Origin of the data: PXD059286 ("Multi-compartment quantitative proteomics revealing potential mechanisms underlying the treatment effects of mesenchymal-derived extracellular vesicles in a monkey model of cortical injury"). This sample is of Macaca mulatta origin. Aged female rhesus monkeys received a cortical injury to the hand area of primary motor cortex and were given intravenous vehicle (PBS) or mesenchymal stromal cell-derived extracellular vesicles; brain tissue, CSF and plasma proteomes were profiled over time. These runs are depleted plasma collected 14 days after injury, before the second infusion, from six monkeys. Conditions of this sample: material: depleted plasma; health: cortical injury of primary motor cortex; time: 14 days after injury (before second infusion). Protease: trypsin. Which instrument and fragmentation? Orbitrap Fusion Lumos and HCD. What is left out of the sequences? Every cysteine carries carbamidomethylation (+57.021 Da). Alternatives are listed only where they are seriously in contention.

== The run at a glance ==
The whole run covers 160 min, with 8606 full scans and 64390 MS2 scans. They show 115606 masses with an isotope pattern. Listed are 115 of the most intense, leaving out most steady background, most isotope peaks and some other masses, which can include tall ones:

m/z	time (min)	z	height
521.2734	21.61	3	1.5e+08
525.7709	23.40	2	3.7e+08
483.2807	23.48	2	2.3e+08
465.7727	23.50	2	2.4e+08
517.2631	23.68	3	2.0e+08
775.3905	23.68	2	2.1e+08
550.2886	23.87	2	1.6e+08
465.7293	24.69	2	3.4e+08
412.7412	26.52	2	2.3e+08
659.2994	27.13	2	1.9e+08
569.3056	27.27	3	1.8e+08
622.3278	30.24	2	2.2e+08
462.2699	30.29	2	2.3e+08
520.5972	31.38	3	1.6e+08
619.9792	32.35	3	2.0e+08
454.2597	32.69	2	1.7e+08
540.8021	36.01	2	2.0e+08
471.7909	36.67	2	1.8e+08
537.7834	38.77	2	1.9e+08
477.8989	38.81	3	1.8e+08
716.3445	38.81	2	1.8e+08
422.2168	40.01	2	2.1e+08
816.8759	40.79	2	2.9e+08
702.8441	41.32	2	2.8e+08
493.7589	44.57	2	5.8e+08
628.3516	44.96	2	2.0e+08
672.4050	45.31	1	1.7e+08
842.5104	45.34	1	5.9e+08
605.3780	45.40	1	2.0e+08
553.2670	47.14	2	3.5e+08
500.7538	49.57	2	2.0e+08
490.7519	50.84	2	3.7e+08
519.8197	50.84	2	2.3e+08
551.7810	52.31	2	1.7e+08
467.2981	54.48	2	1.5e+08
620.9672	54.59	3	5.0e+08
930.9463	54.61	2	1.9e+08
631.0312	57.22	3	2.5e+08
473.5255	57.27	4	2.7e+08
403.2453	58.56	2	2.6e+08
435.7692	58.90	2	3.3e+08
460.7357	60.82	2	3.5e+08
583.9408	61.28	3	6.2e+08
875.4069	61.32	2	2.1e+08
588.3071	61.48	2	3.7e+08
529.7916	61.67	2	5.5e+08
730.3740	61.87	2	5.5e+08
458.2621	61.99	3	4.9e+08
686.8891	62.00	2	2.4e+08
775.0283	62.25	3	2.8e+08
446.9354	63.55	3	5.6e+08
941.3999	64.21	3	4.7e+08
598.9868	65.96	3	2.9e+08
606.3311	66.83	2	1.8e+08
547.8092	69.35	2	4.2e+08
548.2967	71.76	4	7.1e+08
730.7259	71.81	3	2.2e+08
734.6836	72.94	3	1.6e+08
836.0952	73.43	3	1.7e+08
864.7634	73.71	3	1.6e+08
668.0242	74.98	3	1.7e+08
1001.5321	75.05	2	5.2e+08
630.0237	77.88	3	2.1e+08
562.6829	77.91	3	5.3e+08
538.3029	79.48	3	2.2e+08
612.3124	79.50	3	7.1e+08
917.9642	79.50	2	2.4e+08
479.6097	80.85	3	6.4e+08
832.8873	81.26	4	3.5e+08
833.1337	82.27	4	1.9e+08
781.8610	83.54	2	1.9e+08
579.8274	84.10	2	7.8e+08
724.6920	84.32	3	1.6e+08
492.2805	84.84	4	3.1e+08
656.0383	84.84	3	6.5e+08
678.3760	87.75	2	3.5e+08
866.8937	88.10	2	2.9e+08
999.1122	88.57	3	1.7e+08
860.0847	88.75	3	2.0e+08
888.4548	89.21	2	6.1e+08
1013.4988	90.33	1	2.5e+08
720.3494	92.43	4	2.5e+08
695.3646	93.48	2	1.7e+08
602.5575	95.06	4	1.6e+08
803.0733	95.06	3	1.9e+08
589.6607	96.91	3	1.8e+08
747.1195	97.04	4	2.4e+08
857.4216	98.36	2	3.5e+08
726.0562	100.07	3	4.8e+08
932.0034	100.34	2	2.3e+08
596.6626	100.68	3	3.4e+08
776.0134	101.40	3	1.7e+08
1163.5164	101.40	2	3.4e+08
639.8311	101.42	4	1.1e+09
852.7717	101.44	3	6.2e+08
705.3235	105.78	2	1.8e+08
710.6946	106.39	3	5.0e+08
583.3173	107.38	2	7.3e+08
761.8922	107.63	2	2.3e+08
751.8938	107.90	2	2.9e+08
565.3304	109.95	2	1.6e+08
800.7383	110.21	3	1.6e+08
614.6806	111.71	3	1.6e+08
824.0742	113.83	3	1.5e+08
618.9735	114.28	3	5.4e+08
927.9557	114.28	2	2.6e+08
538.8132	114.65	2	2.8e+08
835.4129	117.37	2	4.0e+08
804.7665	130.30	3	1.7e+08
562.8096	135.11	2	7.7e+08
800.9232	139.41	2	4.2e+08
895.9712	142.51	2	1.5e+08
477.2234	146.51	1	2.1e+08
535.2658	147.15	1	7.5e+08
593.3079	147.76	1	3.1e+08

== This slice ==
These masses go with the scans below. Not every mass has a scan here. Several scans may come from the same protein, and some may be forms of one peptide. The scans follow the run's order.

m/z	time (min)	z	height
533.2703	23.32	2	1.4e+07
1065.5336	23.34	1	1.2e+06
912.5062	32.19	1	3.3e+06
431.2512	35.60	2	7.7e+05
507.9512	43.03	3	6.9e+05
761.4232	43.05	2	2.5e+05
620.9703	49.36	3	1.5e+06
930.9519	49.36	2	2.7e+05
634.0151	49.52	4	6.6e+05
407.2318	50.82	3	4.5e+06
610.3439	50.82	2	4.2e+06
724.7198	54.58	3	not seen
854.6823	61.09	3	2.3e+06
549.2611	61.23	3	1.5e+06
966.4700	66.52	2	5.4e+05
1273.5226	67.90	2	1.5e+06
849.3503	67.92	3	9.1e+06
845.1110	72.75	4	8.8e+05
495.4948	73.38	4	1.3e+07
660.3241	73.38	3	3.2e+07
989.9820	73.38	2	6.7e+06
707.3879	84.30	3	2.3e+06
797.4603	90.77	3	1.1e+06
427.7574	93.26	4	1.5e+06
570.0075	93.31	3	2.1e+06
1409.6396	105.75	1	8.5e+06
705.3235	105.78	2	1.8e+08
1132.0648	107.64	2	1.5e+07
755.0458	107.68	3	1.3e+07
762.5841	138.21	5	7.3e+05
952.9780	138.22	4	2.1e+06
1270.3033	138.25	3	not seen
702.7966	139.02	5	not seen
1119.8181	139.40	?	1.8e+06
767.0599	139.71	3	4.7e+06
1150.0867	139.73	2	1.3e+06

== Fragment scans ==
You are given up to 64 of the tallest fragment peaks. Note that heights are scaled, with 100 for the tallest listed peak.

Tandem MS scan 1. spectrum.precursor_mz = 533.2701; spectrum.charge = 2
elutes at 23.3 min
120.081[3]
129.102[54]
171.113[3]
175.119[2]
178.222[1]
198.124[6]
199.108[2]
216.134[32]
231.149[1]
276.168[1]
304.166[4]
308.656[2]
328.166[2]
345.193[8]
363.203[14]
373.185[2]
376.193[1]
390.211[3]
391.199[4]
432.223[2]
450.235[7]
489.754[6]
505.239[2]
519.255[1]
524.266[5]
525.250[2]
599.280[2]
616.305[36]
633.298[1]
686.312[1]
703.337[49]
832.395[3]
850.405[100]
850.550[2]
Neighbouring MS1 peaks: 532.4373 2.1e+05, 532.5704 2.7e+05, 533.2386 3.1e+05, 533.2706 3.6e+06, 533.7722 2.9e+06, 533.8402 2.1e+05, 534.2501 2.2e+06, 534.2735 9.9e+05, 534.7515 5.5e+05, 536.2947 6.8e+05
Fragment annotation: 175.119 [y1 +R], 276.168 [y2 +T], 390.211 [y3 +N], 519.255 [y4 +E], 616.305 [y5 +P], 308.656 [y5++], 703.337 [y6 +S], 850.405 [y7 +F], 489.754 [y8++ +K], 216.134 [b2 +SK], 363.203 [b3 +F], 450.235 [b4 +S], 373.185 [y3-NH3], 599.280 [y5-NH3], 686.312 [y6-NH3], 832.395 [y7-H2O], 198.124 [b2-H2O], 199.108 [b2-NH3], 345.193 [b3-H2O], 432.223 [b4-H2O], 524.266 [precursor-H2O++], 120.081 [immonium F]
Interpretation: SKFSPENTR
How sure: firm
From: Antithrombin-III (SERPINC1, A0N066)

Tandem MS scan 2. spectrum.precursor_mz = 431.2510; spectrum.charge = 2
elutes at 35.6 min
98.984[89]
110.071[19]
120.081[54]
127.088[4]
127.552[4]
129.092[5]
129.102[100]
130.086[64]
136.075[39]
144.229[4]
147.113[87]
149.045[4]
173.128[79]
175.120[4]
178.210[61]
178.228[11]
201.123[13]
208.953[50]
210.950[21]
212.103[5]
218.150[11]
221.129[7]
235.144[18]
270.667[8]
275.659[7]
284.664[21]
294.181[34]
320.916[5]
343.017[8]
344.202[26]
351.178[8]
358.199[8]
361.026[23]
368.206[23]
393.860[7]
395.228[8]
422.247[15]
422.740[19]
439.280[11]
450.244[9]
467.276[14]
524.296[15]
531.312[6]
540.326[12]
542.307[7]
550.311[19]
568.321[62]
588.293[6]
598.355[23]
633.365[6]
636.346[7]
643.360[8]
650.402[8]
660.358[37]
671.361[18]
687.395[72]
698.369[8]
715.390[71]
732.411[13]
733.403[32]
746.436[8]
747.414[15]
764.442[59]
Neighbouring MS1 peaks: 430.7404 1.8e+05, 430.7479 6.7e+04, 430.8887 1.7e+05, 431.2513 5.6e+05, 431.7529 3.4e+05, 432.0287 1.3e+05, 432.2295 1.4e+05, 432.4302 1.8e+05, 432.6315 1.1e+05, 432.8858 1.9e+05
Fragment annotation: 147.113 [y1 +K], 294.181 [y2 +F], 395.228 [y3 +T], 650.402 [y5 +RV], 764.442 [y6 +N], 212.103 [b2 +PN], 368.206 [b3 +R], 467.276 [b4 +V], 568.321 [b5 +T], 284.664 [b5++], 715.390 [b6 +F], 358.199 [b6++], 129.102 [y1-H2O], 130.086 [y1-NH3], 633.365 [y5-NH3], 746.436 [y6-H2O], 747.414 [y6-NH3], 351.178 [b3-NH3], 450.244 [b4-NH3], 550.311 [b5-H2O], 275.659 [b5-H2O++], 698.369 [b6-NH3], 439.280 [a4], 540.326 [a5], 687.395 [a6], 422.247 [precursor-H2O++], 422.740 [precursor-NH3++], 173.128 [int VT-CO], 201.123 [int VT], 120.081 [immonium F]
Interpretation: PNRVTFK
How sure: firm
From: Antithrombin-III (SERPINC1, A0N066)

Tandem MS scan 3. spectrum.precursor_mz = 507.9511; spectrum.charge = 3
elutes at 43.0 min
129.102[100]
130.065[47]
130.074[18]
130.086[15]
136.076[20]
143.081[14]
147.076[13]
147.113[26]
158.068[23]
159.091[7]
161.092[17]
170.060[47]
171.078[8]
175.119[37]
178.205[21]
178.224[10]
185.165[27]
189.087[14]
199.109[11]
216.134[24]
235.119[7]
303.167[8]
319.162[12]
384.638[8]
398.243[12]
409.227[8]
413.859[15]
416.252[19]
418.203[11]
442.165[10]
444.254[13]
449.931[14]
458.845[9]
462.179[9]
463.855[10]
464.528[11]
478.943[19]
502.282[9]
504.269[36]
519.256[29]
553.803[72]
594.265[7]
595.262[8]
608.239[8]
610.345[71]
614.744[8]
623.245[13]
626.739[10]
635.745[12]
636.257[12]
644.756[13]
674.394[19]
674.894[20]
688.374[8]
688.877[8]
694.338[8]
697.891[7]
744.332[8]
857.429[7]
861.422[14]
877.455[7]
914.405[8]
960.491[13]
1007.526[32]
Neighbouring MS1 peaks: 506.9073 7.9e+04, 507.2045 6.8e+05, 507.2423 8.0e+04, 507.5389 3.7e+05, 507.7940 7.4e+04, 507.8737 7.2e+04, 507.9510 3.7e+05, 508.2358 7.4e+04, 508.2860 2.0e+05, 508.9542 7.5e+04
Fragment annotation: 147.113 [y1 +K], 319.162 [y3 +GD], 1007.526 [y9], 504.269 [y9++], 553.803 [y10++ +V], 610.345 [y11++ +L], 674.394 [y12++ +K], 449.931 [y12+++], 478.943 [y13+++ +S], 303.167 [b3 +SSK], 416.252 [b4 +L], 688.374 [b13++], 129.102 [y1-H2O], 130.086 [y1-NH3], 143.081 [b3-H2O++], 398.243 [b4-H2O], 147.076 [a2], 502.282 [precursor-NH3+++], 674.894 [y12++ isotope], 688.877 [b13++ isotope]
Interpretation: SSKLVSANRLFGDK
How sure: good
From: Antithrombin-III (SERPINC1, A0N066)

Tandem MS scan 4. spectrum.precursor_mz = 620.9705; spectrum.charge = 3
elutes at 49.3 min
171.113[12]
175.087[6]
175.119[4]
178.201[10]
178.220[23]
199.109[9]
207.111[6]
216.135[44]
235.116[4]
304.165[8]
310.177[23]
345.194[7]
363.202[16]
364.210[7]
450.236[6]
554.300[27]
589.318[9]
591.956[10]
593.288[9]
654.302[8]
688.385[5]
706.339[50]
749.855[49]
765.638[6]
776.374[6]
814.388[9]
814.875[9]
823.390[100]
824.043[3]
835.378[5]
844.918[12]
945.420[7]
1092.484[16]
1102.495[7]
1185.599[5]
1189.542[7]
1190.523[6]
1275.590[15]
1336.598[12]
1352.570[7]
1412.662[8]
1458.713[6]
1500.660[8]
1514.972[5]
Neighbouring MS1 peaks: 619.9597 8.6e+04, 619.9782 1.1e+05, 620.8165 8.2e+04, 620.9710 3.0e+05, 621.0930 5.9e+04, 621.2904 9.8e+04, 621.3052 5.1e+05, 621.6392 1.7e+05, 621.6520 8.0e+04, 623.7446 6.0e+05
Relative to scan 1, the neutral mass is about 795.36 Da heavier. Recurring here: scan 1's b2, b3 and b4. Moved by the same mass, divided by the ion's charge: scan 1's y5++ to 706.339 (y11++ here).
Fragment annotation: 310.177 [y2 +YK], 554.300 [y4 +PF], 814.388 [y6 +ME], 593.288 [y9++ +NTR], 706.339 [y11++ +PE], 749.855 [y12++ +S], 823.390 [y13++ +F], 591.956 [y14+++ +K], 216.135 [b2 +SK], 363.202 [b3 +F], 450.236 [b4 +S], 654.302 [b11++], 776.374 [b13++ +PF], 814.875 [y13-NH3++], 199.109 [b2-NH3], 345.194 [b3-H2O]
Interpretation: SKFSPENTRMEPFYK
How sure: firm
From: Antithrombin-III (SERPINC1, A0N066)

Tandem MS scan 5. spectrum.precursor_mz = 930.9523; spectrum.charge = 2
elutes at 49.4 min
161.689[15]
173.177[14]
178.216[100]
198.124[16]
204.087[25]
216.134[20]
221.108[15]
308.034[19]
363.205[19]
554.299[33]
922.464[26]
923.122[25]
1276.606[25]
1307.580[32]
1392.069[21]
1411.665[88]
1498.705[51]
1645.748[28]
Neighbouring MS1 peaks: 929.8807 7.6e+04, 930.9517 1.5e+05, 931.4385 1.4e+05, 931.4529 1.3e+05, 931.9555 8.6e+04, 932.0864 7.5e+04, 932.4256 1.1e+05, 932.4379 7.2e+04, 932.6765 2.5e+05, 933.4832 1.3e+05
The same neutral mass as scan 4, in a different charge state and at about the same time. Recurring here: scan 4's b2, b3 and y4.
Fragment annotation: 554.299 [y4], 1411.665 [y11], 1498.705 [y12 +S], 1645.748 [y13 +F], 216.134 [b2 +SK], 363.205 [b3 +F], 1307.580 [b11], 198.124 [b2-H2O]
Interpretation: SKFSPENTRMEPFYK
How sure: good
From: Antithrombin-III (SERPINC1, A0N066)

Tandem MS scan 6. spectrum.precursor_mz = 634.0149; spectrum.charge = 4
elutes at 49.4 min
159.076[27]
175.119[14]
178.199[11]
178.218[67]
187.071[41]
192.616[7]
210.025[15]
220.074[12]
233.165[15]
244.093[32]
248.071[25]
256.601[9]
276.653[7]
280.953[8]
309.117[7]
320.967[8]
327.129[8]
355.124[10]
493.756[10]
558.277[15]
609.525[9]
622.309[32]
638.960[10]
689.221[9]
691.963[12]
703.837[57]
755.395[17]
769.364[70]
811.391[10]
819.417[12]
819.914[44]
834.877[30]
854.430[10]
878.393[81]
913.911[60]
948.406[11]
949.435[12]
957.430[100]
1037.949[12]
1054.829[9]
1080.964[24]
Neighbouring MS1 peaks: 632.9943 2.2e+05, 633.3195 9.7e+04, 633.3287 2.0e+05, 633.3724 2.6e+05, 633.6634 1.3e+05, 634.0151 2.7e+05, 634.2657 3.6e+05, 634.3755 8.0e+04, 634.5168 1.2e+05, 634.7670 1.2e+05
Fragment annotation: 175.119 [y1 +R], 493.756 [y7++], 558.277 [y8++ +E], 622.309 [y9++ +Q], 703.837 [y10++ +Y], 769.364 [y11++ +M], 834.877 [y12++ +M], 878.393 [y13++ +S], 913.911 [y14++ +A], 957.430 [y15++ +S], 691.963 [y16+++ +C], 1080.964 [y17++ +S], 187.071 [b2 +AD], 244.093 [b3 +G], 355.124 [b4-H2O], 689.221 [b7-H2O], 159.076 [a2], 220.074 [int SC-CO], 248.071 [int SC]
Interpretation: ADGESCSASMMYQEGKFCYRR
How sure: firm
From: Antithrombin-III (SERPINC1, A0N066)

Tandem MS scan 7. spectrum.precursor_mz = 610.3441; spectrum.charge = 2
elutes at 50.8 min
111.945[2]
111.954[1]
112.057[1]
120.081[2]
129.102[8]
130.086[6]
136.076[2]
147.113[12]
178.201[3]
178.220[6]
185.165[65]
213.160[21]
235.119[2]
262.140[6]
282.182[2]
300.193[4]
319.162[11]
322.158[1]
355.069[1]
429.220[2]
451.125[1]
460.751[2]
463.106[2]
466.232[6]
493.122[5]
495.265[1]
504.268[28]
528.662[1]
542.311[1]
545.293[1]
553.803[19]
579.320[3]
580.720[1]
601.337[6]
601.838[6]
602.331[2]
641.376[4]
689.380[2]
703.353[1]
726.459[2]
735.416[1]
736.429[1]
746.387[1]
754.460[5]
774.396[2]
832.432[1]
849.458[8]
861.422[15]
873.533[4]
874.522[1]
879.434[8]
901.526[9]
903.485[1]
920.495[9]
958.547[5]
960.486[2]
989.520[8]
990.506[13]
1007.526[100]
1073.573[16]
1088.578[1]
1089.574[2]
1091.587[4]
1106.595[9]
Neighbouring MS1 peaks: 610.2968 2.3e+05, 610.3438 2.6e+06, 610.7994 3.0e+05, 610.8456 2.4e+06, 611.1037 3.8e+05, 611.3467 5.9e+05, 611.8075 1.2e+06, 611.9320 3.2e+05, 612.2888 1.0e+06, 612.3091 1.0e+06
Relative to scan 3, the neutral mass is about 302.16 Da lighter. The peaks in common include that scan's y1, y3, y9, y9++ and y10++.
Fragment annotation: 147.113 [y1 +K], 262.140 [y2 +D], 319.162 [y3 +G], 466.232 [y4 +F], 579.320 [y5 +L], 735.416 [y6 +R], 849.458 [y7 +N], 920.495 [y8 +A], 460.751 [y8++], 1007.526 [y9 +S], 504.268 [y9++], 1106.595 [y10 +V], 553.803 [y10++], 213.160 [b2 +LV], 300.193 [b3 +S], 641.376 [b6 +ANR], 754.460 [b7 +L], 901.526 [b8 +F], 958.547 [b9 +G], 1073.573 [b10 +D], 129.102 [y1-H2O], 130.086 [y1-NH3], 832.432 [y7-NH3], 989.520 [y9-H2O], 990.506 [y9-NH3], 495.265 [y9-H2O++], 1088.578 [y10-H2O], 1089.574 [y10-NH3], 545.293 [y10-NH3++], 282.182 [b3-H2O], 185.165 [a2], 726.459 [a7], 873.533 [a8], 601.337 [precursor-H2O++], 429.220 [int SANR], 120.081 [immonium F], 601.838 [precursor-H2O++ isotope]
Interpretation: LVSANRLFGDK
How sure: firm
From: Antithrombin-III (SERPINC1, A0N066)

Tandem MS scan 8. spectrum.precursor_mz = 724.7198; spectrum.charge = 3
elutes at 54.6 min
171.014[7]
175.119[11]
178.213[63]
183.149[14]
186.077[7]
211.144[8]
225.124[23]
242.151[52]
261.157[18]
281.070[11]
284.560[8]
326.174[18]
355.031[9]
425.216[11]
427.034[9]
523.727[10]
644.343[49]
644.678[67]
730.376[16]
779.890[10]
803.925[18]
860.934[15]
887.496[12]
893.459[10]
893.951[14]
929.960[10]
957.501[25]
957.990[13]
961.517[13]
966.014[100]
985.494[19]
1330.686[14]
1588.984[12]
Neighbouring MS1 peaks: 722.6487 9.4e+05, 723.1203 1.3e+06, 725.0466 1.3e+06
Fragment annotation: 261.157 [y2 +NK], 887.496 [y8], 1330.686 [y12], 860.934 [y15++ +DFK], 966.014 [y17++ +PL], 644.343 [y17+++], 242.151 [b2 +LQ], 957.501 [y17-NH3++], 225.124 [b2-NH3], 326.174 [int PLD], 730.376 [int PLDFKE], 644.678 [y17+++ isotope]
Interpretation: LQPLDFKENAEQSRAAINK
How sure: good
From: Antithrombin-III (SERPINC1, A0N066)

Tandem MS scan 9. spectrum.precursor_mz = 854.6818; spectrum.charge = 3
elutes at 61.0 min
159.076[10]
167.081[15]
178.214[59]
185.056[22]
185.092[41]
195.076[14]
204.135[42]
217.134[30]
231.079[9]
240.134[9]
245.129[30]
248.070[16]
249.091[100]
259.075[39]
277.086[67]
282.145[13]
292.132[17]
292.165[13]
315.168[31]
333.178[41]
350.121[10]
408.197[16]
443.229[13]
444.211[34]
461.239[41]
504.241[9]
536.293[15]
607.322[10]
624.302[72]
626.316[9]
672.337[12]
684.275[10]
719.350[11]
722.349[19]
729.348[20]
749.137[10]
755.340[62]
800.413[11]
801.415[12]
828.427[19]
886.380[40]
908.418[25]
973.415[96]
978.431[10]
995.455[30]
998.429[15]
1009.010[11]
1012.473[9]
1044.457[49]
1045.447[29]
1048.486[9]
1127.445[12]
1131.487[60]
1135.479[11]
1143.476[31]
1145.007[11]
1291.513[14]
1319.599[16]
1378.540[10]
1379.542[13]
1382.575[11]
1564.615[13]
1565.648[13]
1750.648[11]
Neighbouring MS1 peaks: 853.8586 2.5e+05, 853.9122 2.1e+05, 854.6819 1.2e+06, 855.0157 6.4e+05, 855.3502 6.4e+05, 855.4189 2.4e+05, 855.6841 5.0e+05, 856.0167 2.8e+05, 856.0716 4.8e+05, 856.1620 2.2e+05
Fragment annotation: 204.135 [y2 +GK], 333.178 [y3 +E], 461.239 [y4 +Q], 624.302 [y5 +Y], 755.340 [y6 +M], 886.380 [y7 +M], 973.415 [y8 +S], 1044.457 [y9 +A], 1131.487 [y10 +S], 1291.513 [y11 +C], 1378.540 [y12 +S], 1564.615 [y14 +GE], 1143.476 [y20++], 277.086 [b2 +M[Oxidation]E], 684.275 [b5 +PFY], 998.429 [b8 +KAD], 315.168 [y3-H2O], 443.229 [y4-H2O], 444.211 [y4-NH3], 259.075 [b2-H2O], 249.091 [a2], 159.076 [int SA], 217.134 [int PF-CO], 245.129 [int PF], 248.070 [int SC], 292.132 [int YQ], 292.165 [int YK], 350.121 [int SMM], 607.322 [int PFYKA], 722.349 [int PFYKAD], 1379.542 [y12 isotope]
Interpretation: M[Oxidation]EPFYKADGESCSASMMYQEGK
How sure: firm
From: Antithrombin-III (SERPINC1, A0N066)

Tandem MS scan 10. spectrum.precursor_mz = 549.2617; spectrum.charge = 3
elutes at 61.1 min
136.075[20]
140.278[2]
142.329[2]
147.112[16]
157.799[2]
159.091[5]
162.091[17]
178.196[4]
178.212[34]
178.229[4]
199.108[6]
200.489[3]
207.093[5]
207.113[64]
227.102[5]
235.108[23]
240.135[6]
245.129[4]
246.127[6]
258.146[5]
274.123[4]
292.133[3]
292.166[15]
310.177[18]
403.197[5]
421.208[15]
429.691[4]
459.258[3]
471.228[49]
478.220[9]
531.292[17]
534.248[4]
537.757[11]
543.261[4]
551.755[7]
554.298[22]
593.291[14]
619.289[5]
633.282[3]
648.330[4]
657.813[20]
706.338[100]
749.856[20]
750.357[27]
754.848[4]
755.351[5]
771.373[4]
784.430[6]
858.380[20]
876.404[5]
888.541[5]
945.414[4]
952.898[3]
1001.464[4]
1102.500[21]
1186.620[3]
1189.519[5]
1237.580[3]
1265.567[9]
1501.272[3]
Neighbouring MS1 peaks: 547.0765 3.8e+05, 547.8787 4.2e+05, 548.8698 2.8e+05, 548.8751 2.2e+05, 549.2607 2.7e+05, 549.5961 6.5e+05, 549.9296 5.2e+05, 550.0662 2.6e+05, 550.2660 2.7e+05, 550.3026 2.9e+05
Against scan 4, the neutral mass is about 215.13 Da lighter. Shared peaks include that scan's y2, y4, y9++, y11++ and y12++. Moved by the same mass: scan 4's b4 to 235.108 (b2 here).
Fragment annotation: 147.112 [y1 +K], 310.177 [y2 +Y], 554.298 [y4 +PF], 593.291 [y9++], 657.813 [y10++ +E], 706.338 [y11++ +P], 471.228 [y11+++], 749.856 [y12++ +S], 235.108 [b2 +FS], 292.166 [y2-H2O], 207.113 [a2], 543.261 [precursor-H2O+++], 199.108 [int PE-CO], 227.102 [int PE], 245.129 [int PF], 136.075 [immonium Y], 750.357 [y12++ isotope]
Interpretation: FSPENTRMEPFYK
How sure: firm
From: Antithrombin-III (SERPINC1, A0N066)

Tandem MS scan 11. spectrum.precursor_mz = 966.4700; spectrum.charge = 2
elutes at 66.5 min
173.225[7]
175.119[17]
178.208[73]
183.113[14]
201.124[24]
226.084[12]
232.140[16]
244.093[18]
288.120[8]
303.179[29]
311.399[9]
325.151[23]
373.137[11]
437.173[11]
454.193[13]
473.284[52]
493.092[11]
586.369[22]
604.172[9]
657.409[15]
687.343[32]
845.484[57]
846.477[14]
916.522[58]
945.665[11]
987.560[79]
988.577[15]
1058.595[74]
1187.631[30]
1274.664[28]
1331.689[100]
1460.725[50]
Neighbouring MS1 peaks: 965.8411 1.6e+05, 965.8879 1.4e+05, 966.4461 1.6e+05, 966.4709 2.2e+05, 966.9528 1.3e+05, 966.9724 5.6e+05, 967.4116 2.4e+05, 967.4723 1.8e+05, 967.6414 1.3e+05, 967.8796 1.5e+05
Fragment annotation: 175.119 [y1 +R], 232.140 [y2 +G], 303.179 [y3 +A], 473.284 [y5 +GI], 586.369 [y6 +I], 657.409 [y7 +A], 845.484 [y9 +ST], 916.522 [y10 +A], 987.560 [y11 +A], 1058.595 [y12 +A], 1187.631 [y13 +E], 1274.664 [y14 +S], 1331.689 [y15 +G], 1460.725 [y16 +E], 325.151 [b3-H2O], 454.193 [b4-H2O], 201.124 [a2], 226.084 [int NE-H2O], 244.093 [int NE], 288.120 [int SEA], 373.137 [int NEE]
Interpretation: EVNEEGSEAAASTAIGIAGR
How sure: firm
From: Antithrombin-III (SERPINC1, A0N066)

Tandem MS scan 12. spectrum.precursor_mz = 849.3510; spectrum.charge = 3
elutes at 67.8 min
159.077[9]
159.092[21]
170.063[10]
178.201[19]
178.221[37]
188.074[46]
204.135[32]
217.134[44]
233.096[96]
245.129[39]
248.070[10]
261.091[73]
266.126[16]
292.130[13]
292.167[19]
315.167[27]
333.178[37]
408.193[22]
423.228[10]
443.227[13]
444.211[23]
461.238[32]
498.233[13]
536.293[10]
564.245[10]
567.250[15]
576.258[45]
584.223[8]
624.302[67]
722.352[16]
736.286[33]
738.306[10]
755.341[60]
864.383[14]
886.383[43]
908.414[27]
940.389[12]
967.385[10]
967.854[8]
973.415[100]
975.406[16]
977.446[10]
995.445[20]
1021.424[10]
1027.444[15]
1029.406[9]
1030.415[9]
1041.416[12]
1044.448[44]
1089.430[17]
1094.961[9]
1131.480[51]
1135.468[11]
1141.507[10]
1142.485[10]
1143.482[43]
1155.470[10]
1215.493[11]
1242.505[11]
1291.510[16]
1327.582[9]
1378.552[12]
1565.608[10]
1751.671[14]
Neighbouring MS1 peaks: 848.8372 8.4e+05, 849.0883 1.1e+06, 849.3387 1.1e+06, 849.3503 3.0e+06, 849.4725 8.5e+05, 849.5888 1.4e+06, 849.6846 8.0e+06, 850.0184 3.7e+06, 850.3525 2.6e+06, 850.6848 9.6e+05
Compared with scan 9, this peptide measures about 15.99 Da lighter. Recurring here: that scan's y6, y7, y8, y9, y10, y11, y12 and y20++. Moved by the same mass: scan 9's b2 to 261.091.
Fragment annotation: 204.135 [y2 +GK], 333.178 [y3 +E], 461.238 [y4 +Q], 624.302 [y5 +Y], 755.341 [y6 +M], 886.383 [y7 +M], 973.415 [y8 +S], 1044.448 [y9 +A], 1131.480 [y10 +S], 1291.510 [y11 +C], 1378.552 [y12 +S], 1021.424 [y18++], 1094.961 [y19++ +F], 1143.482 [y20++ +P], 261.091 [b2 +ME], 315.167 [y3-H2O], 443.227 [y4-H2O], 444.211 [y4-NH3], 738.306 [y6-NH3], 233.096 [a2], 159.077 [int SA], 217.134 [int PF-CO], 245.129 [int PF], 248.070 [int SC], 292.130 [int YQ], 292.167 [int YK], 408.193 [int PFY], 722.352 [int PFYKAD]
Interpretation: MEPFYKADGESCSASMMYQEGK
How sure: firm
From: Antithrombin-III (SERPINC1, A0N066)

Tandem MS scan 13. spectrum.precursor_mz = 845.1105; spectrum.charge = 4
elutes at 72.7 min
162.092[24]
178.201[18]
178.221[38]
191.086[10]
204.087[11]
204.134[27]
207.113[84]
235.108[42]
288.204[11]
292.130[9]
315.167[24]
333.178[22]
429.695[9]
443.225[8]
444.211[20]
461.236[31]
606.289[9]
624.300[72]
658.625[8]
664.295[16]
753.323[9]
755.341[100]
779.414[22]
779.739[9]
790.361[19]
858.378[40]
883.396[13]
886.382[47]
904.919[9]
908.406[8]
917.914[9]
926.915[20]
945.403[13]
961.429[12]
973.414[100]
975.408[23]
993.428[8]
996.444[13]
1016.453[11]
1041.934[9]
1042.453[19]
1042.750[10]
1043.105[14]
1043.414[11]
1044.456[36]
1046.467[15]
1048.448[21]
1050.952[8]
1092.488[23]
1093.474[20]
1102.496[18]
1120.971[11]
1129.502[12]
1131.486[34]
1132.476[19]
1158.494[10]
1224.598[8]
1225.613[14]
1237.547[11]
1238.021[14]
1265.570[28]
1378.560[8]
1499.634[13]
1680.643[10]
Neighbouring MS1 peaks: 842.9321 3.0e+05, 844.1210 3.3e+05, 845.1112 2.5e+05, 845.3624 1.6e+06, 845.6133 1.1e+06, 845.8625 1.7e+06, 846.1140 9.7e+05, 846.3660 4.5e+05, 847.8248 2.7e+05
Against scan 12, the neutral mass is about 831.38 Da heavier. Shared peaks include that scan's y4, y5, y6, y7, y8, y9, y10 and y12. Shifted by that mass: scan 12's b2 to 1092.488 (b9 here).
Fragment annotation: 204.134 [y2 +GK], 333.178 [y3 +E], 461.236 [y4 +Q], 624.300 [y5 +Y], 755.341 [y6 +M], 886.382 [y7 +M], 973.414 [y8 +S], 1044.456 [y9 +A], 1131.486 [y10 +S], 1378.560 [y12 +SC], 1048.448 [y27+++], 235.108 [b2 +FS], 1092.488 [b9], 315.167 [y3-H2O], 443.225 [y4-H2O], 444.211 [y4-NH3], 606.289 [y5-H2O], 926.915 [b16-H2O++], 1158.494 [b20-H2O++], 1238.021 [b22-NH3++], 207.113 [a2], 292.130 [int YQ]
Interpretation: FSPENTRMEPFYKADGESCSASMMYQEGK
How sure: good
From: Antithrombin-III (SERPINC1, A0N066)

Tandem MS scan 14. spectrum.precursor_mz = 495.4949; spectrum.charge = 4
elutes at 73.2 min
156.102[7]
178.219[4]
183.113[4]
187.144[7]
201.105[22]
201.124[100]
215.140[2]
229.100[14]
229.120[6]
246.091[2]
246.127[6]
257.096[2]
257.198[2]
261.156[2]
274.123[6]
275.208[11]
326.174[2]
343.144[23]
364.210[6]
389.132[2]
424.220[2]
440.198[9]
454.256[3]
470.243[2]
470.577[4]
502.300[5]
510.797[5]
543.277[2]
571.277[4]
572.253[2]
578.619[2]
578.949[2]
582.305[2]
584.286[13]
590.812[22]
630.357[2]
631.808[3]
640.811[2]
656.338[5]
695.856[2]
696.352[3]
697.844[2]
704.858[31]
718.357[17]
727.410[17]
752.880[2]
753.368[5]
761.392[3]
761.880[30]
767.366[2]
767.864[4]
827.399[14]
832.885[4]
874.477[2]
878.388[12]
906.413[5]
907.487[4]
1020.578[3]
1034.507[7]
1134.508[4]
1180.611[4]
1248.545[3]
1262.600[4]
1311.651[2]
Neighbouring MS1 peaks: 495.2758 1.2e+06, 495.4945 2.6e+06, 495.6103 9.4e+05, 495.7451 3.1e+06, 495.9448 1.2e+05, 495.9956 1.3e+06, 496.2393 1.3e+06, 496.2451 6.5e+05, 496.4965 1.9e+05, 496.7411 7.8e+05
Fragment annotation: 275.208 [y2 +KK], 907.487 [y7], 454.256 [y7++], 1020.578 [y8 +I], 510.797 [y8++], 1180.611 [y9 +C], 590.812 [y9++], 1311.651 [y10 +M], 656.338 [y10++], 704.858 [y11++ +P], 470.243 [y11+++], 761.880 [y12++ +N], 827.399 [y13++ +M], 584.286 [y14+++ +P], 229.120 [b2 +DI], 326.174 [b3 +P], 257.198 [y2-H2O], 727.410 [y6-NH3], 364.210 [y6-NH3++], 582.305 [y9-NH3++], 695.856 [y11-H2O++], 696.352 [y11-NH3++], 752.880 [y12-H2O++], 753.368 [y12-NH3++], 201.124 [a2], 201.105 [int PM-CO], 229.100 [int PM], 246.091 [int MN], 246.127 [int CI-CO], 274.123 [int CI], 343.144 [int PMN], 389.132 [int PMC], 440.198 [int PMNP], 470.577 [y11+++ isotope]
Interpretation: DIPMNPMCIYRSPEKK
How sure: firm
From: Antithrombin-III (SERPINC1, A0N066)

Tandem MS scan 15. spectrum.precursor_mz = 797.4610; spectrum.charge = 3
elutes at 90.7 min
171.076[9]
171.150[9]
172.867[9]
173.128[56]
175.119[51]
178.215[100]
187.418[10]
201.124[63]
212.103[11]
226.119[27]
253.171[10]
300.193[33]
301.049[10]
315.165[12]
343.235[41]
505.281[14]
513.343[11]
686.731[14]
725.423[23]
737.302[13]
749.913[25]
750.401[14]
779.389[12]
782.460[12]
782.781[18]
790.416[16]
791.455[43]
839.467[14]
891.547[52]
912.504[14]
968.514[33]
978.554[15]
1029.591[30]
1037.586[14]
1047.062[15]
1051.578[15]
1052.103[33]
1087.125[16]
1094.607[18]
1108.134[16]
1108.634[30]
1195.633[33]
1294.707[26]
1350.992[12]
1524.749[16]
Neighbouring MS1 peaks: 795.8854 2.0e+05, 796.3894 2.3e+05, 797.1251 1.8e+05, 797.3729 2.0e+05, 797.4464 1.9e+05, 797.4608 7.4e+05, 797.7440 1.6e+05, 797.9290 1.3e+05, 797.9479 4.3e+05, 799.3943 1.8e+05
Fragment annotation: 175.119 [y1 +R], 891.547 [y7], 201.124 [b2 +SL], 315.165 [b3 +N], 749.913 [b13++], 1051.578 [b18++], 1108.134 [b19++ +I], 1029.591 [y17-NH3++], 173.128 [a2], 791.455 [precursor-NH3+++], 1108.634 [b19++ isotope]
Interpretation: SLNPNRVTFKANRPFLVFIR via the M+1 peak
How sure: fair
From: Antithrombin-III (SERPINC1, A0N066), if the peptide is right

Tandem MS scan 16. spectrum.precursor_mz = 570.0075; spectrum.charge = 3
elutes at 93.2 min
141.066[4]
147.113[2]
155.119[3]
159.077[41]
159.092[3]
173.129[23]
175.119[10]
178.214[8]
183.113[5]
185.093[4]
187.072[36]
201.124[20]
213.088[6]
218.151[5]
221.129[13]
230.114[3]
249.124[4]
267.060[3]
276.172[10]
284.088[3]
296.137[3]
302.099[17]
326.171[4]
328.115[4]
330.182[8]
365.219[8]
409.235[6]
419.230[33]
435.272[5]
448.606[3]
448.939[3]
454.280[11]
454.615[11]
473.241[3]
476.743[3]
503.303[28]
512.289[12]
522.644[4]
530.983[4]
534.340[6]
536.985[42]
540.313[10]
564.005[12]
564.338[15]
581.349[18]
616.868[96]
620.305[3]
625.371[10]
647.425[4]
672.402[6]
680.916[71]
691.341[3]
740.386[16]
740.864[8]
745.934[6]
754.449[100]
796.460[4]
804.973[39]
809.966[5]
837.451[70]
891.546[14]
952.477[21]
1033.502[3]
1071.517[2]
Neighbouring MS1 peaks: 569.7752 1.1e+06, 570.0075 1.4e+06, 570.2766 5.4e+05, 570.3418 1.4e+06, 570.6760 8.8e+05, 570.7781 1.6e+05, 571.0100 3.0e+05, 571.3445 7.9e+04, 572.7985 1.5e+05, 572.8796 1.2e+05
Fragment annotation: 175.119 [y1 +R], 435.272 [y3 +FI], 534.340 [y4 +V], 647.425 [y5 +L], 891.546 [y7 +PF], 581.349 [y9++ +NR], 616.868 [y10++ +A], 680.916 [y11++ +K], 454.280 [y11+++], 754.449 [y12++ +F], 503.303 [y12+++], 804.973 [y13++ +T], 536.985 [y13+++], 201.124 [b2 +VT], 409.235 [b7++], 672.402 [y11-NH3++], 745.934 [y12-NH3++], 796.460 [y13-NH3++], 183.113 [b2-H2O], 330.182 [b3-H2O], 173.129 [a2], 564.005 [precursor-H2O+++], 221.129 [int TF-CO], 249.124 [int TF], 276.172 [int FK], 454.615 [y11+++ isotope], 564.338 [precursor-H2O+++ isotope]
Interpretation: VTFKANRPFLVFIR
How sure: firm
From: Antithrombin-III (SERPINC1, A0N066)
Likely also present: DADPDIFFAK/2 at m/z 569.77, with 147.113 [y1], 187.072 [b2], 218.151 [y2], 302.099 [b3], 365.219 [y3], 512.289 [y4], 625.371 [y5], 837.451 [y7], 952.477 [y8]

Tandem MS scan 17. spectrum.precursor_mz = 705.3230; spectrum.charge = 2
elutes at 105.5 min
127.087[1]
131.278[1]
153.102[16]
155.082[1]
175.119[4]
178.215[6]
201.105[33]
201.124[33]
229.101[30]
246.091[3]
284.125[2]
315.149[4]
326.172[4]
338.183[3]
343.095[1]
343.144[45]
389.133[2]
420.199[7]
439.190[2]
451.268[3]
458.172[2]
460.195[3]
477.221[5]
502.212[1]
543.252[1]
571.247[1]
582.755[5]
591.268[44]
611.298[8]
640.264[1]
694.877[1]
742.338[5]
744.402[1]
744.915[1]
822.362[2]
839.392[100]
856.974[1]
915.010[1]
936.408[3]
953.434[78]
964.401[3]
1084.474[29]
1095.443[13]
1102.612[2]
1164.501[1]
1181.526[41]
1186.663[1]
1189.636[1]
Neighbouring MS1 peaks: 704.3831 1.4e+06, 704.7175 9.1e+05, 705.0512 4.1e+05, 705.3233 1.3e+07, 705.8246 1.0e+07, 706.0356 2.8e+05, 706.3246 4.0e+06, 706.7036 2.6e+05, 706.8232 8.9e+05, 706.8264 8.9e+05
Against scan 14, the neutral mass is about 569.32 Da lighter. Shared peaks include scan 14's b3. Shifted by that mass, divided by the ion's charge: scan 14's y8 to 451.268 (y3 here), y9 to 611.298 (y4 here), y10 to 742.338 (y5 here), y11++ to 420.199 (y6++ here), y12++ to 477.221 (y7++ here).
Fragment annotation: 175.119 [y1 +R], 338.183 [y2 +Y], 451.268 [y3 +I], 611.298 [y4 +C], 742.338 [y5 +M], 839.392 [y6 +P], 420.199 [y6++], 953.434 [y7 +N], 477.221 [y7++], 1084.474 [y8 +M], 1181.526 [y9 +P], 591.268 [y9++], 326.172 [b3 +DIP], 822.362 [y6-NH3], 936.408 [y7-NH3], 1164.501 [y9-NH3], 582.755 [y9-NH3++], 201.124 [a2], 201.105 [int PM-CO], 229.101 [int PM], 246.091 [int MN], 343.144 [int PMN], 389.133 [int PMC]
Interpretation: DIPMNPMCIYR
How sure: firm
From: Antithrombin-III (SERPINC1, A0N066)

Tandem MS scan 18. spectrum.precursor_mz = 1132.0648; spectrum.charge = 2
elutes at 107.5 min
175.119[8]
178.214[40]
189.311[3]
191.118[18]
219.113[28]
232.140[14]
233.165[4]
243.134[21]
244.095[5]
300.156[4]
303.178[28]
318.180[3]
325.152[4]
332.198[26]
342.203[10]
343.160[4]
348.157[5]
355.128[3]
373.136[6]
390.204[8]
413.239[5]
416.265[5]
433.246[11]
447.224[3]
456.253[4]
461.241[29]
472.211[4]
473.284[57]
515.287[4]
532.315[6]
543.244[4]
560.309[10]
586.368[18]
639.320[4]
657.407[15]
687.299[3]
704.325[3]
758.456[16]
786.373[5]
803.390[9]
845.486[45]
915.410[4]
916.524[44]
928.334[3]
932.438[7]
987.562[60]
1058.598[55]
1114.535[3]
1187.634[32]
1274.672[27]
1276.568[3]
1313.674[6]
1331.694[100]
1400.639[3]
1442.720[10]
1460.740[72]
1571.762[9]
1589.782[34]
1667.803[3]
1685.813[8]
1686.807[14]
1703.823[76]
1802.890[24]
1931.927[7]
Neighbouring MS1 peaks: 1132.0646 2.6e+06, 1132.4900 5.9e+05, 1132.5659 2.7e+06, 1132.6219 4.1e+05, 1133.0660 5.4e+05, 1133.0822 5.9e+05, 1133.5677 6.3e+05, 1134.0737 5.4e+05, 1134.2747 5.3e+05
Against scan 11, this peptide measures about 331.19 Da heavier. Recurring here: scan 11's y9, y10, y11, y12, y13, y14, y15 and y16.
Fragment annotation: 175.119 [y1 +R], 232.140 [y2 +G], 303.178 [y3 +A], 416.265 [y4 +I], 473.284 [y5 +G], 586.368 [y6 +I], 657.407 [y7 +A], 758.456 [y8 +T], 845.486 [y9 +S], 916.524 [y10 +A], 987.562 [y11 +A], 1058.598 [y12 +A], 1187.634 [y13 +E], 1274.672 [y14 +S], 1331.694 [y15 +G], 1460.740 [y16 +E], 1589.782 [y17 +E], 1703.823 [y18 +N], 1802.890 [y19 +V], 1931.927 [y20 +E], 219.113 [b2 +AF], 332.198 [b3 +L], 461.241 [b4 +E], 560.309 [b5 +V], 803.390 [b7 +NE], 932.438 [b8 +E], 1276.568 [b12], 456.253 [y5-NH3], 1313.674 [y15-H2O], 1442.720 [y16-H2O], 1571.762 [y17-H2O], 1685.813 [y18-H2O], 1686.807 [y18-NH3], 786.373 [b7-NH3], 915.410 [b8-NH3], 1400.639 [b14-H2O], 191.118 [a2], 433.246 [a4], 532.315 [a5], 243.134 [int LE], 244.095 [int NE], 325.152 [int EVN-H2O], 342.203 [int LEV], 343.160 [int EVN], 355.128 [int NEE-H2O], 373.136 [int NEE], 390.204 [int FLE]
Interpretation: AFLEVNEEGSEAAASTAIGIAGR
How sure: firm
From: Antithrombin-III (SERPINC1, A0N066)

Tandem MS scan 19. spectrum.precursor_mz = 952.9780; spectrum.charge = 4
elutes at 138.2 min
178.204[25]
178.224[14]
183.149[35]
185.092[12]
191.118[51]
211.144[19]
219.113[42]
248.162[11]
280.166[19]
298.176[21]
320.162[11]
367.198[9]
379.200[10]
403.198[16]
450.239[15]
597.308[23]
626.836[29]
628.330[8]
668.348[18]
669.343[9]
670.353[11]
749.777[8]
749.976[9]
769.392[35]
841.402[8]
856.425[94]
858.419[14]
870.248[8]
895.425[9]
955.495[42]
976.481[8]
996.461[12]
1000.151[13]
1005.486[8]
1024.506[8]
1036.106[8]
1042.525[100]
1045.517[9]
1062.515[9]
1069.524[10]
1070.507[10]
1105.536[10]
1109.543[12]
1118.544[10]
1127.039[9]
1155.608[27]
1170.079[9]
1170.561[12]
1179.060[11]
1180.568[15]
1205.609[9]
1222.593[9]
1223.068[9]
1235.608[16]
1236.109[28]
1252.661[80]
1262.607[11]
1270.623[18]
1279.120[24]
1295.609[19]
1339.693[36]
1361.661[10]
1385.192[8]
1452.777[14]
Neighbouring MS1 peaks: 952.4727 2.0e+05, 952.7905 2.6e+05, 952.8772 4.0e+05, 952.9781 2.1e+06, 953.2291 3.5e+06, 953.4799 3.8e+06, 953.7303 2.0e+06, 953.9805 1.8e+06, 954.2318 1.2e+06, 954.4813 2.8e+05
Fragment annotation: 248.162 [y2 +TK], 379.200 [y3 +M], 450.239 [y4 +A], 597.308 [y5 +F], 668.348 [y6 +A], 769.392 [y7 +T], 856.425 [y8 +S], 955.495 [y9 +V], 1042.525 [y10 +S], 1155.608 [y11 +L], 1252.661 [y12 +P], 626.836 [y12++], 1339.693 [y13 +S], 670.353 [y13++], 1452.777 [y14 +L], 219.113 [b2 +FA], 320.162 [b3 +T], 996.461 [b8], 1109.543 [b9 +L], 1180.568 [b10 +A], 1295.609 [b11 +D], 1105.536 [b19++], 1179.060 [b20++ +F], 1235.608 [b21++ +L], 1279.120 [b22++ +S], 1024.506 [y10-H2O], 1205.609 [y22-NH3++], 403.198 [b4-H2O], 1170.561 [b20-NH3++], 1270.623 [b22-NH3++], 191.118 [a2], 183.149 [int PL-CO], 185.092 [int SP], 211.144 [int PL], 280.166 [int LSP-H2O], 298.176 [int LSP], 1236.109 [b21++ isotope]
Interpretation: FATTFYQHLADSKNDKDNIFLSPLSVSTAFAMTK
How sure: firm
From: Antithrombin-III (SERPINC1, A0N066)

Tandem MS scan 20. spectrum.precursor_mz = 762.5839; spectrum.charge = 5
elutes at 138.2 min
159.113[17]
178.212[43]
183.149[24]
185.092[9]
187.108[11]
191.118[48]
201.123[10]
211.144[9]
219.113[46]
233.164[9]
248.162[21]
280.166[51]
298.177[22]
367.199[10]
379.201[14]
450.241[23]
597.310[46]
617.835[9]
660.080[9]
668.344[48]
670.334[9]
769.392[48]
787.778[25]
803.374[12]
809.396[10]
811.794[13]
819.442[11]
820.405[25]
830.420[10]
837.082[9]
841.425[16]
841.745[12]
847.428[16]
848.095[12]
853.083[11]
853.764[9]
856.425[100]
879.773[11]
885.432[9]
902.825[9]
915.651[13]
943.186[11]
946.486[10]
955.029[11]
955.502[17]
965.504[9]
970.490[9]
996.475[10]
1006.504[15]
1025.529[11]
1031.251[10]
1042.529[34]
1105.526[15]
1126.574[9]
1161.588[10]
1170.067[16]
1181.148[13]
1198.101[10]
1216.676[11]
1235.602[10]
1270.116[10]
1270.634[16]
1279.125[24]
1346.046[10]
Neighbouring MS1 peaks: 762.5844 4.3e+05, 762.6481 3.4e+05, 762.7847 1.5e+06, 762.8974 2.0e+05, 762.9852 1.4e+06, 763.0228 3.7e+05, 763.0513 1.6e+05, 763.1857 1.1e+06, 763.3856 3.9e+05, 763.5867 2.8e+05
Same neutral mass as scan 19, at another charge and at about the same time. Recurring here: that scan's y3, y4, y5, y6, y7, y8, y9 and y10.
Fragment annotation: 248.162 [y2 +TK], 379.201 [y3 +M], 450.241 [y4 +A], 597.310 [y5 +F], 668.344 [y6 +A], 769.392 [y7 +T], 856.425 [y8 +S], 955.502 [y9 +V], 1042.529 [y10 +S], 219.113 [b2 +FA], 996.475 [b8], 1105.526 [b19++], 1235.602 [b21++ +FL], 1279.125 [b22++ +S], 853.083 [b22+++], 885.432 [b23+++ +P], 617.835 [y12-H2O++], 1170.067 [b20-H2O++], 1270.116 [b22-H2O++], 191.118 [a2], 159.113 [int SV-CO], 183.149 [int PL-CO], 185.092 [int SP], 187.108 [int SV], 201.123 [int LS], 211.144 [int PL], 280.166 [int LSP-H2O], 298.177 [int LSP]
Interpretation: FATTFYQHLADSKNDKDNIFLSPLSVSTAFAMTK
How sure: good
From: Antithrombin-III (SERPINC1, A0N066)

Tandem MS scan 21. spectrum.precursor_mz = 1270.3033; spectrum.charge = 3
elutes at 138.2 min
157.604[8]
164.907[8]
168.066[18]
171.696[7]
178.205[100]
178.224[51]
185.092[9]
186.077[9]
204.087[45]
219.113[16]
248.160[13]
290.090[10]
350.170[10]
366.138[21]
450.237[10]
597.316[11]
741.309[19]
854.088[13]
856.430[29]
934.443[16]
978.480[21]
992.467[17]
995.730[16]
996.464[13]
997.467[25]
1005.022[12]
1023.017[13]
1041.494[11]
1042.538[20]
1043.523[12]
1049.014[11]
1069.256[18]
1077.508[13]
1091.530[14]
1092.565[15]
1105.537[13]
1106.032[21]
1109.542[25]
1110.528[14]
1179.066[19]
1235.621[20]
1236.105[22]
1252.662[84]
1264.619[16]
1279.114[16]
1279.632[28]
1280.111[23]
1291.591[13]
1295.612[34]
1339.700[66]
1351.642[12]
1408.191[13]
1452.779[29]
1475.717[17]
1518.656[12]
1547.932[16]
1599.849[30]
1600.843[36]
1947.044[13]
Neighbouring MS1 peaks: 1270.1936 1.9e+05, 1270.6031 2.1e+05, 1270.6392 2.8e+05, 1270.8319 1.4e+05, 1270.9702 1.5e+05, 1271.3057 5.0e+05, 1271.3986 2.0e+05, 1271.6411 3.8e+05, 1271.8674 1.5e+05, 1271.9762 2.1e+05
Same neutral mass as scan 20, in a different charge state and at about the same time. The peaks in common include that scan's b19++, b21++, b22++, y2, y4, y5, y8 and y10.
Fragment annotation: 248.160 [y2 +TK], 450.237 [y4 +AM], 597.316 [y5 +F], 856.430 [y8 +STA], 1042.538 [y10 +SV], 1252.662 [y12 +PL], 1339.700 [y13 +S], 1452.779 [y14 +L], 1599.849 [y15 +F], 219.113 [b2 +FA], 996.464 [b8], 1109.542 [b9 +L], 1295.612 [b11 +AD], 934.443 [b16++], 1105.537 [b19++ +DNI], 1179.066 [b20++ +F], 1235.621 [b21++ +L], 1279.114 [b22++ +S], 1091.530 [b9-H2O], 1264.619 [precursor-NH3+++], 350.170 [int TTF], 1106.032 [b19++ isotope], 1600.843 [y15 isotope]
Interpretation: FATTFYQHLADSKNDKDNIFLSPLSVSTAFAMTK
How sure: good
From: Antithrombin-III (SERPINC1, A0N066)

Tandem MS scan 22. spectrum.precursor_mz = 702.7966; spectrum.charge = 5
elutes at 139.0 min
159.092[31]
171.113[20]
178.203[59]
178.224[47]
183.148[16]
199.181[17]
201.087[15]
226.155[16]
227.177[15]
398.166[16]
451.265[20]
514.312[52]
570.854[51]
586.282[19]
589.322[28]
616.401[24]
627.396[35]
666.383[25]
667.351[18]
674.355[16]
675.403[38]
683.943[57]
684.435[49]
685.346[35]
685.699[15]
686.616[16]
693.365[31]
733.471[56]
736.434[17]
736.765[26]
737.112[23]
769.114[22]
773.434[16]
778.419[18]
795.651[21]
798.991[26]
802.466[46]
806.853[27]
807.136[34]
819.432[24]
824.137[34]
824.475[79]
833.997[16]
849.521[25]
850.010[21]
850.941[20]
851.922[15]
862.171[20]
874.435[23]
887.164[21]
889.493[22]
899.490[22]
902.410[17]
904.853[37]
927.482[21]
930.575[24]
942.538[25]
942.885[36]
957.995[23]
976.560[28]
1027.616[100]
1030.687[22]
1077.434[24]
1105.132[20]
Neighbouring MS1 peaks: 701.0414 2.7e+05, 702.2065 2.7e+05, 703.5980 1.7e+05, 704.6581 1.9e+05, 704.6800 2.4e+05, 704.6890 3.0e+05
Fragment annotation: 802.466 [y7], 930.575 [y8 +K], 1027.616 [y9 +P], 514.312 [y9++], 570.854 [y10++ +L], 627.396 [y11++ +I], 683.943 [y12++ +L], 733.471 [y13++ +V], 798.991 [y14++ +M], 849.521 [y15++ +T], 824.137 [y22+++], 904.853 [y24+++ +EL], 942.538 [y25+++ +L], 171.113 [b2 +VA], 586.282 [b6], 685.346 [b7 +V], 927.482 [b9 +LE], 1105.132 [y20-NH3++], 667.351 [b7-H2O], 899.490 [a9], 824.475 [y22+++ isotope]
Interpretation: VAEGTQVLELPFKGDDITMVLILPKPEKSLTK
How sure: good
From: Antithrombin-III (SERPINC1, A0N066)

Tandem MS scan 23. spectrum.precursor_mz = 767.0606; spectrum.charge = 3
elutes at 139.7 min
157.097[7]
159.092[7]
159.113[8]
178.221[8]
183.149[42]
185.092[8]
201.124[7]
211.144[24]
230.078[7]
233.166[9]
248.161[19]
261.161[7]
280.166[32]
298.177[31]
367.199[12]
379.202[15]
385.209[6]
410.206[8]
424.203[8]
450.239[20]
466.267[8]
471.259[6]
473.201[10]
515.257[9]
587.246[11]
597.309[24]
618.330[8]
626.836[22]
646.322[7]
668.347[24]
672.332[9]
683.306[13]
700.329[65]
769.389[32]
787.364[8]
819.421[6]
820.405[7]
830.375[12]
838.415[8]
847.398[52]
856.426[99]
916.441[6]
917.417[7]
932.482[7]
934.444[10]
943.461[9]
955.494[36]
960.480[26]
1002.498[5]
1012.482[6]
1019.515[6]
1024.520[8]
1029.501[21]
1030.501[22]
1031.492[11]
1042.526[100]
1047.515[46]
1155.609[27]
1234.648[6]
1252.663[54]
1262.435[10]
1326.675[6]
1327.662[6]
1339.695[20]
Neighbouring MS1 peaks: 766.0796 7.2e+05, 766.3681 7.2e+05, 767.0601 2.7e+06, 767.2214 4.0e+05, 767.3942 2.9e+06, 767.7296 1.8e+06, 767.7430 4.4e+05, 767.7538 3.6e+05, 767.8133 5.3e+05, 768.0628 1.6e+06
Relative to scan 19, this peptide measures about 1509.72 Da lighter. The peaks in common include scan 19's y7, y8, y9, y10, y11, y12, y12++ and y13. Moved by the same mass, divided by the ion's charge: that scan's b20++ to 424.203 (b7++ here).
Fragment annotation: 248.161 [y2 +TK], 379.202 [y3 +M], 450.239 [y4 +A], 597.309 [y5 +F], 668.347 [y6 +A], 769.389 [y7 +T], 856.426 [y8 +S], 955.494 [y9 +V], 1042.526 [y10 +S], 1155.609 [y11 +L], 1252.663 [y12 +P], 626.836 [y12++], 1339.695 [y13 +S], 230.078 [b2 +ND], 473.201 [b4 +KD], 587.246 [b5 +N], 700.329 [b6 +I], 847.398 [b7 +F], 424.203 [b7++], 960.480 [b8 +L], 1047.515 [b9 +S], 838.415 [y8-H2O], 1024.520 [y10-H2O], 1234.648 [y12-H2O], 683.306 [b6-NH3], 830.375 [b7-NH3], 943.461 [b8-NH3], 1029.501 [b9-H2O], 515.257 [b9-H2O++], 1326.675 [b12-H2O], 1327.662 [b12-NH3], 672.332 [a6], 932.482 [a8], 1019.515 [a9], 157.097 [int SP-CO], 183.149 [int PL-CO], 185.092 [int SP], 201.124 [int LS], 211.144 [int PL], 233.166 [int IF-CO], 261.161 [int IF], 280.166 [int LSP-H2O], 298.177 [int LSP], 385.209 [int SPLS], 471.259 [int KDNI], 1030.501 [b9-H2O isotope]
Interpretation: NDKDNIFLSPLSVSTAFAMTK
How sure: firm
From: Antithrombin-III (SERPINC1, A0N066)

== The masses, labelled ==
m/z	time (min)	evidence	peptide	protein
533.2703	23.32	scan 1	SKFSPENTR	SERPINC1
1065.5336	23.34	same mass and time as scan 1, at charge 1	SKFSPENTR	SERPINC1
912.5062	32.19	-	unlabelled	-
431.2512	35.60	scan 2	PNRVTFK	SERPINC1
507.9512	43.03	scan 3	SSKLVSANRLFGDK	SERPINC1
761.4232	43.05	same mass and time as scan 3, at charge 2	SSKLVSANRLFGDK	SERPINC1
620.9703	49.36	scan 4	SKFSPENTRMEPFYK	SERPINC1
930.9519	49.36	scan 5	SKFSPENTRMEPFYK	SERPINC1
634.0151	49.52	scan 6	ADGESCSASMMYQEGKFCYRR	SERPINC1
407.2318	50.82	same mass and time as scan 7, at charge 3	LVSANRLFGDK	SERPINC1
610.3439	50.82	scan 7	LVSANRLFGDK	SERPINC1
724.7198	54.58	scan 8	LQPLDFKENAEQSRAAINK	SERPINC1
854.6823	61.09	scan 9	M[Oxidation]EPFYKADGESCSASMMYQEGK	SERPINC1
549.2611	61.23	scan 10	FSPENTRMEPFYK	SERPINC1
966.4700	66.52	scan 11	EVNEEGSEAAASTAIGIAGR	SERPINC1
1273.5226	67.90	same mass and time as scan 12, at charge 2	MEPFYKADGESCSASMMYQEGK	SERPINC1
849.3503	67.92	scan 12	MEPFYKADGESCSASMMYQEGK	SERPINC1
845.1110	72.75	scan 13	FSPENTRMEPFYKADGESCSASMMYQEGK	SERPINC1
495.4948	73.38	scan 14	DIPMNPMCIYRSPEKK	SERPINC1
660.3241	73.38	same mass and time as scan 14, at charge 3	DIPMNPMCIYRSPEKK	SERPINC1
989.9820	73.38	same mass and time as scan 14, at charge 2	DIPMNPMCIYRSPEKK	SERPINC1
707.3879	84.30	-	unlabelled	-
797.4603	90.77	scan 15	SLNPNRVTFKANRPFLVFIR via the M+1 peak (uncertain)	SERPINC1, if the peptide is right
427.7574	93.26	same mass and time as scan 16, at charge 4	VTFKANRPFLVFIR	SERPINC1
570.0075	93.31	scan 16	VTFKANRPFLVFIR	SERPINC1
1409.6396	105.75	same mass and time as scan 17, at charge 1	DIPMNPMCIYR	SERPINC1
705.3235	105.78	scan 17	DIPMNPMCIYR	SERPINC1
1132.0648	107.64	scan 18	AFLEVNEEGSEAAASTAIGIAGR	SERPINC1
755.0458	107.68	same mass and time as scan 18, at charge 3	AFLEVNEEGSEAAASTAIGIAGR	SERPINC1
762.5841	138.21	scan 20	FATTFYQHLADSKNDKDNIFLSPLSVSTAFAMTK	SERPINC1
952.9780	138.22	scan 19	FATTFYQHLADSKNDKDNIFLSPLSVSTAFAMTK	SERPINC1
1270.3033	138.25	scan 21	FATTFYQHLADSKNDKDNIFLSPLSVSTAFAMTK	SERPINC1
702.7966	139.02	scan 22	VAEGTQVLELPFKGDDITMVLILPKPEKSLTK	SERPINC1
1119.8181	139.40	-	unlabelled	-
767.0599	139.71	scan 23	NDKDNIFLSPLSVSTAFAMTK	SERPINC1
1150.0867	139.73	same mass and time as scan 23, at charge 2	NDKDNIFLSPLSVSTAFAMTK	SERPINC1

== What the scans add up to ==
- Scans 1, 2, 3, 4, 5, 6, 7, 8, 9, 10, 11, 12, 13, 14, 16, 17, 18, 19, 20, 21, 22 and 23: 18 peptides of Antithrombin-III (SERPINC1, A0N066). These scans cover residues 46-61, 90-123, 169-182, 202-220, 259-326, 403-425 and 429-445 of its 464 residues. Scan 15 may belong here too.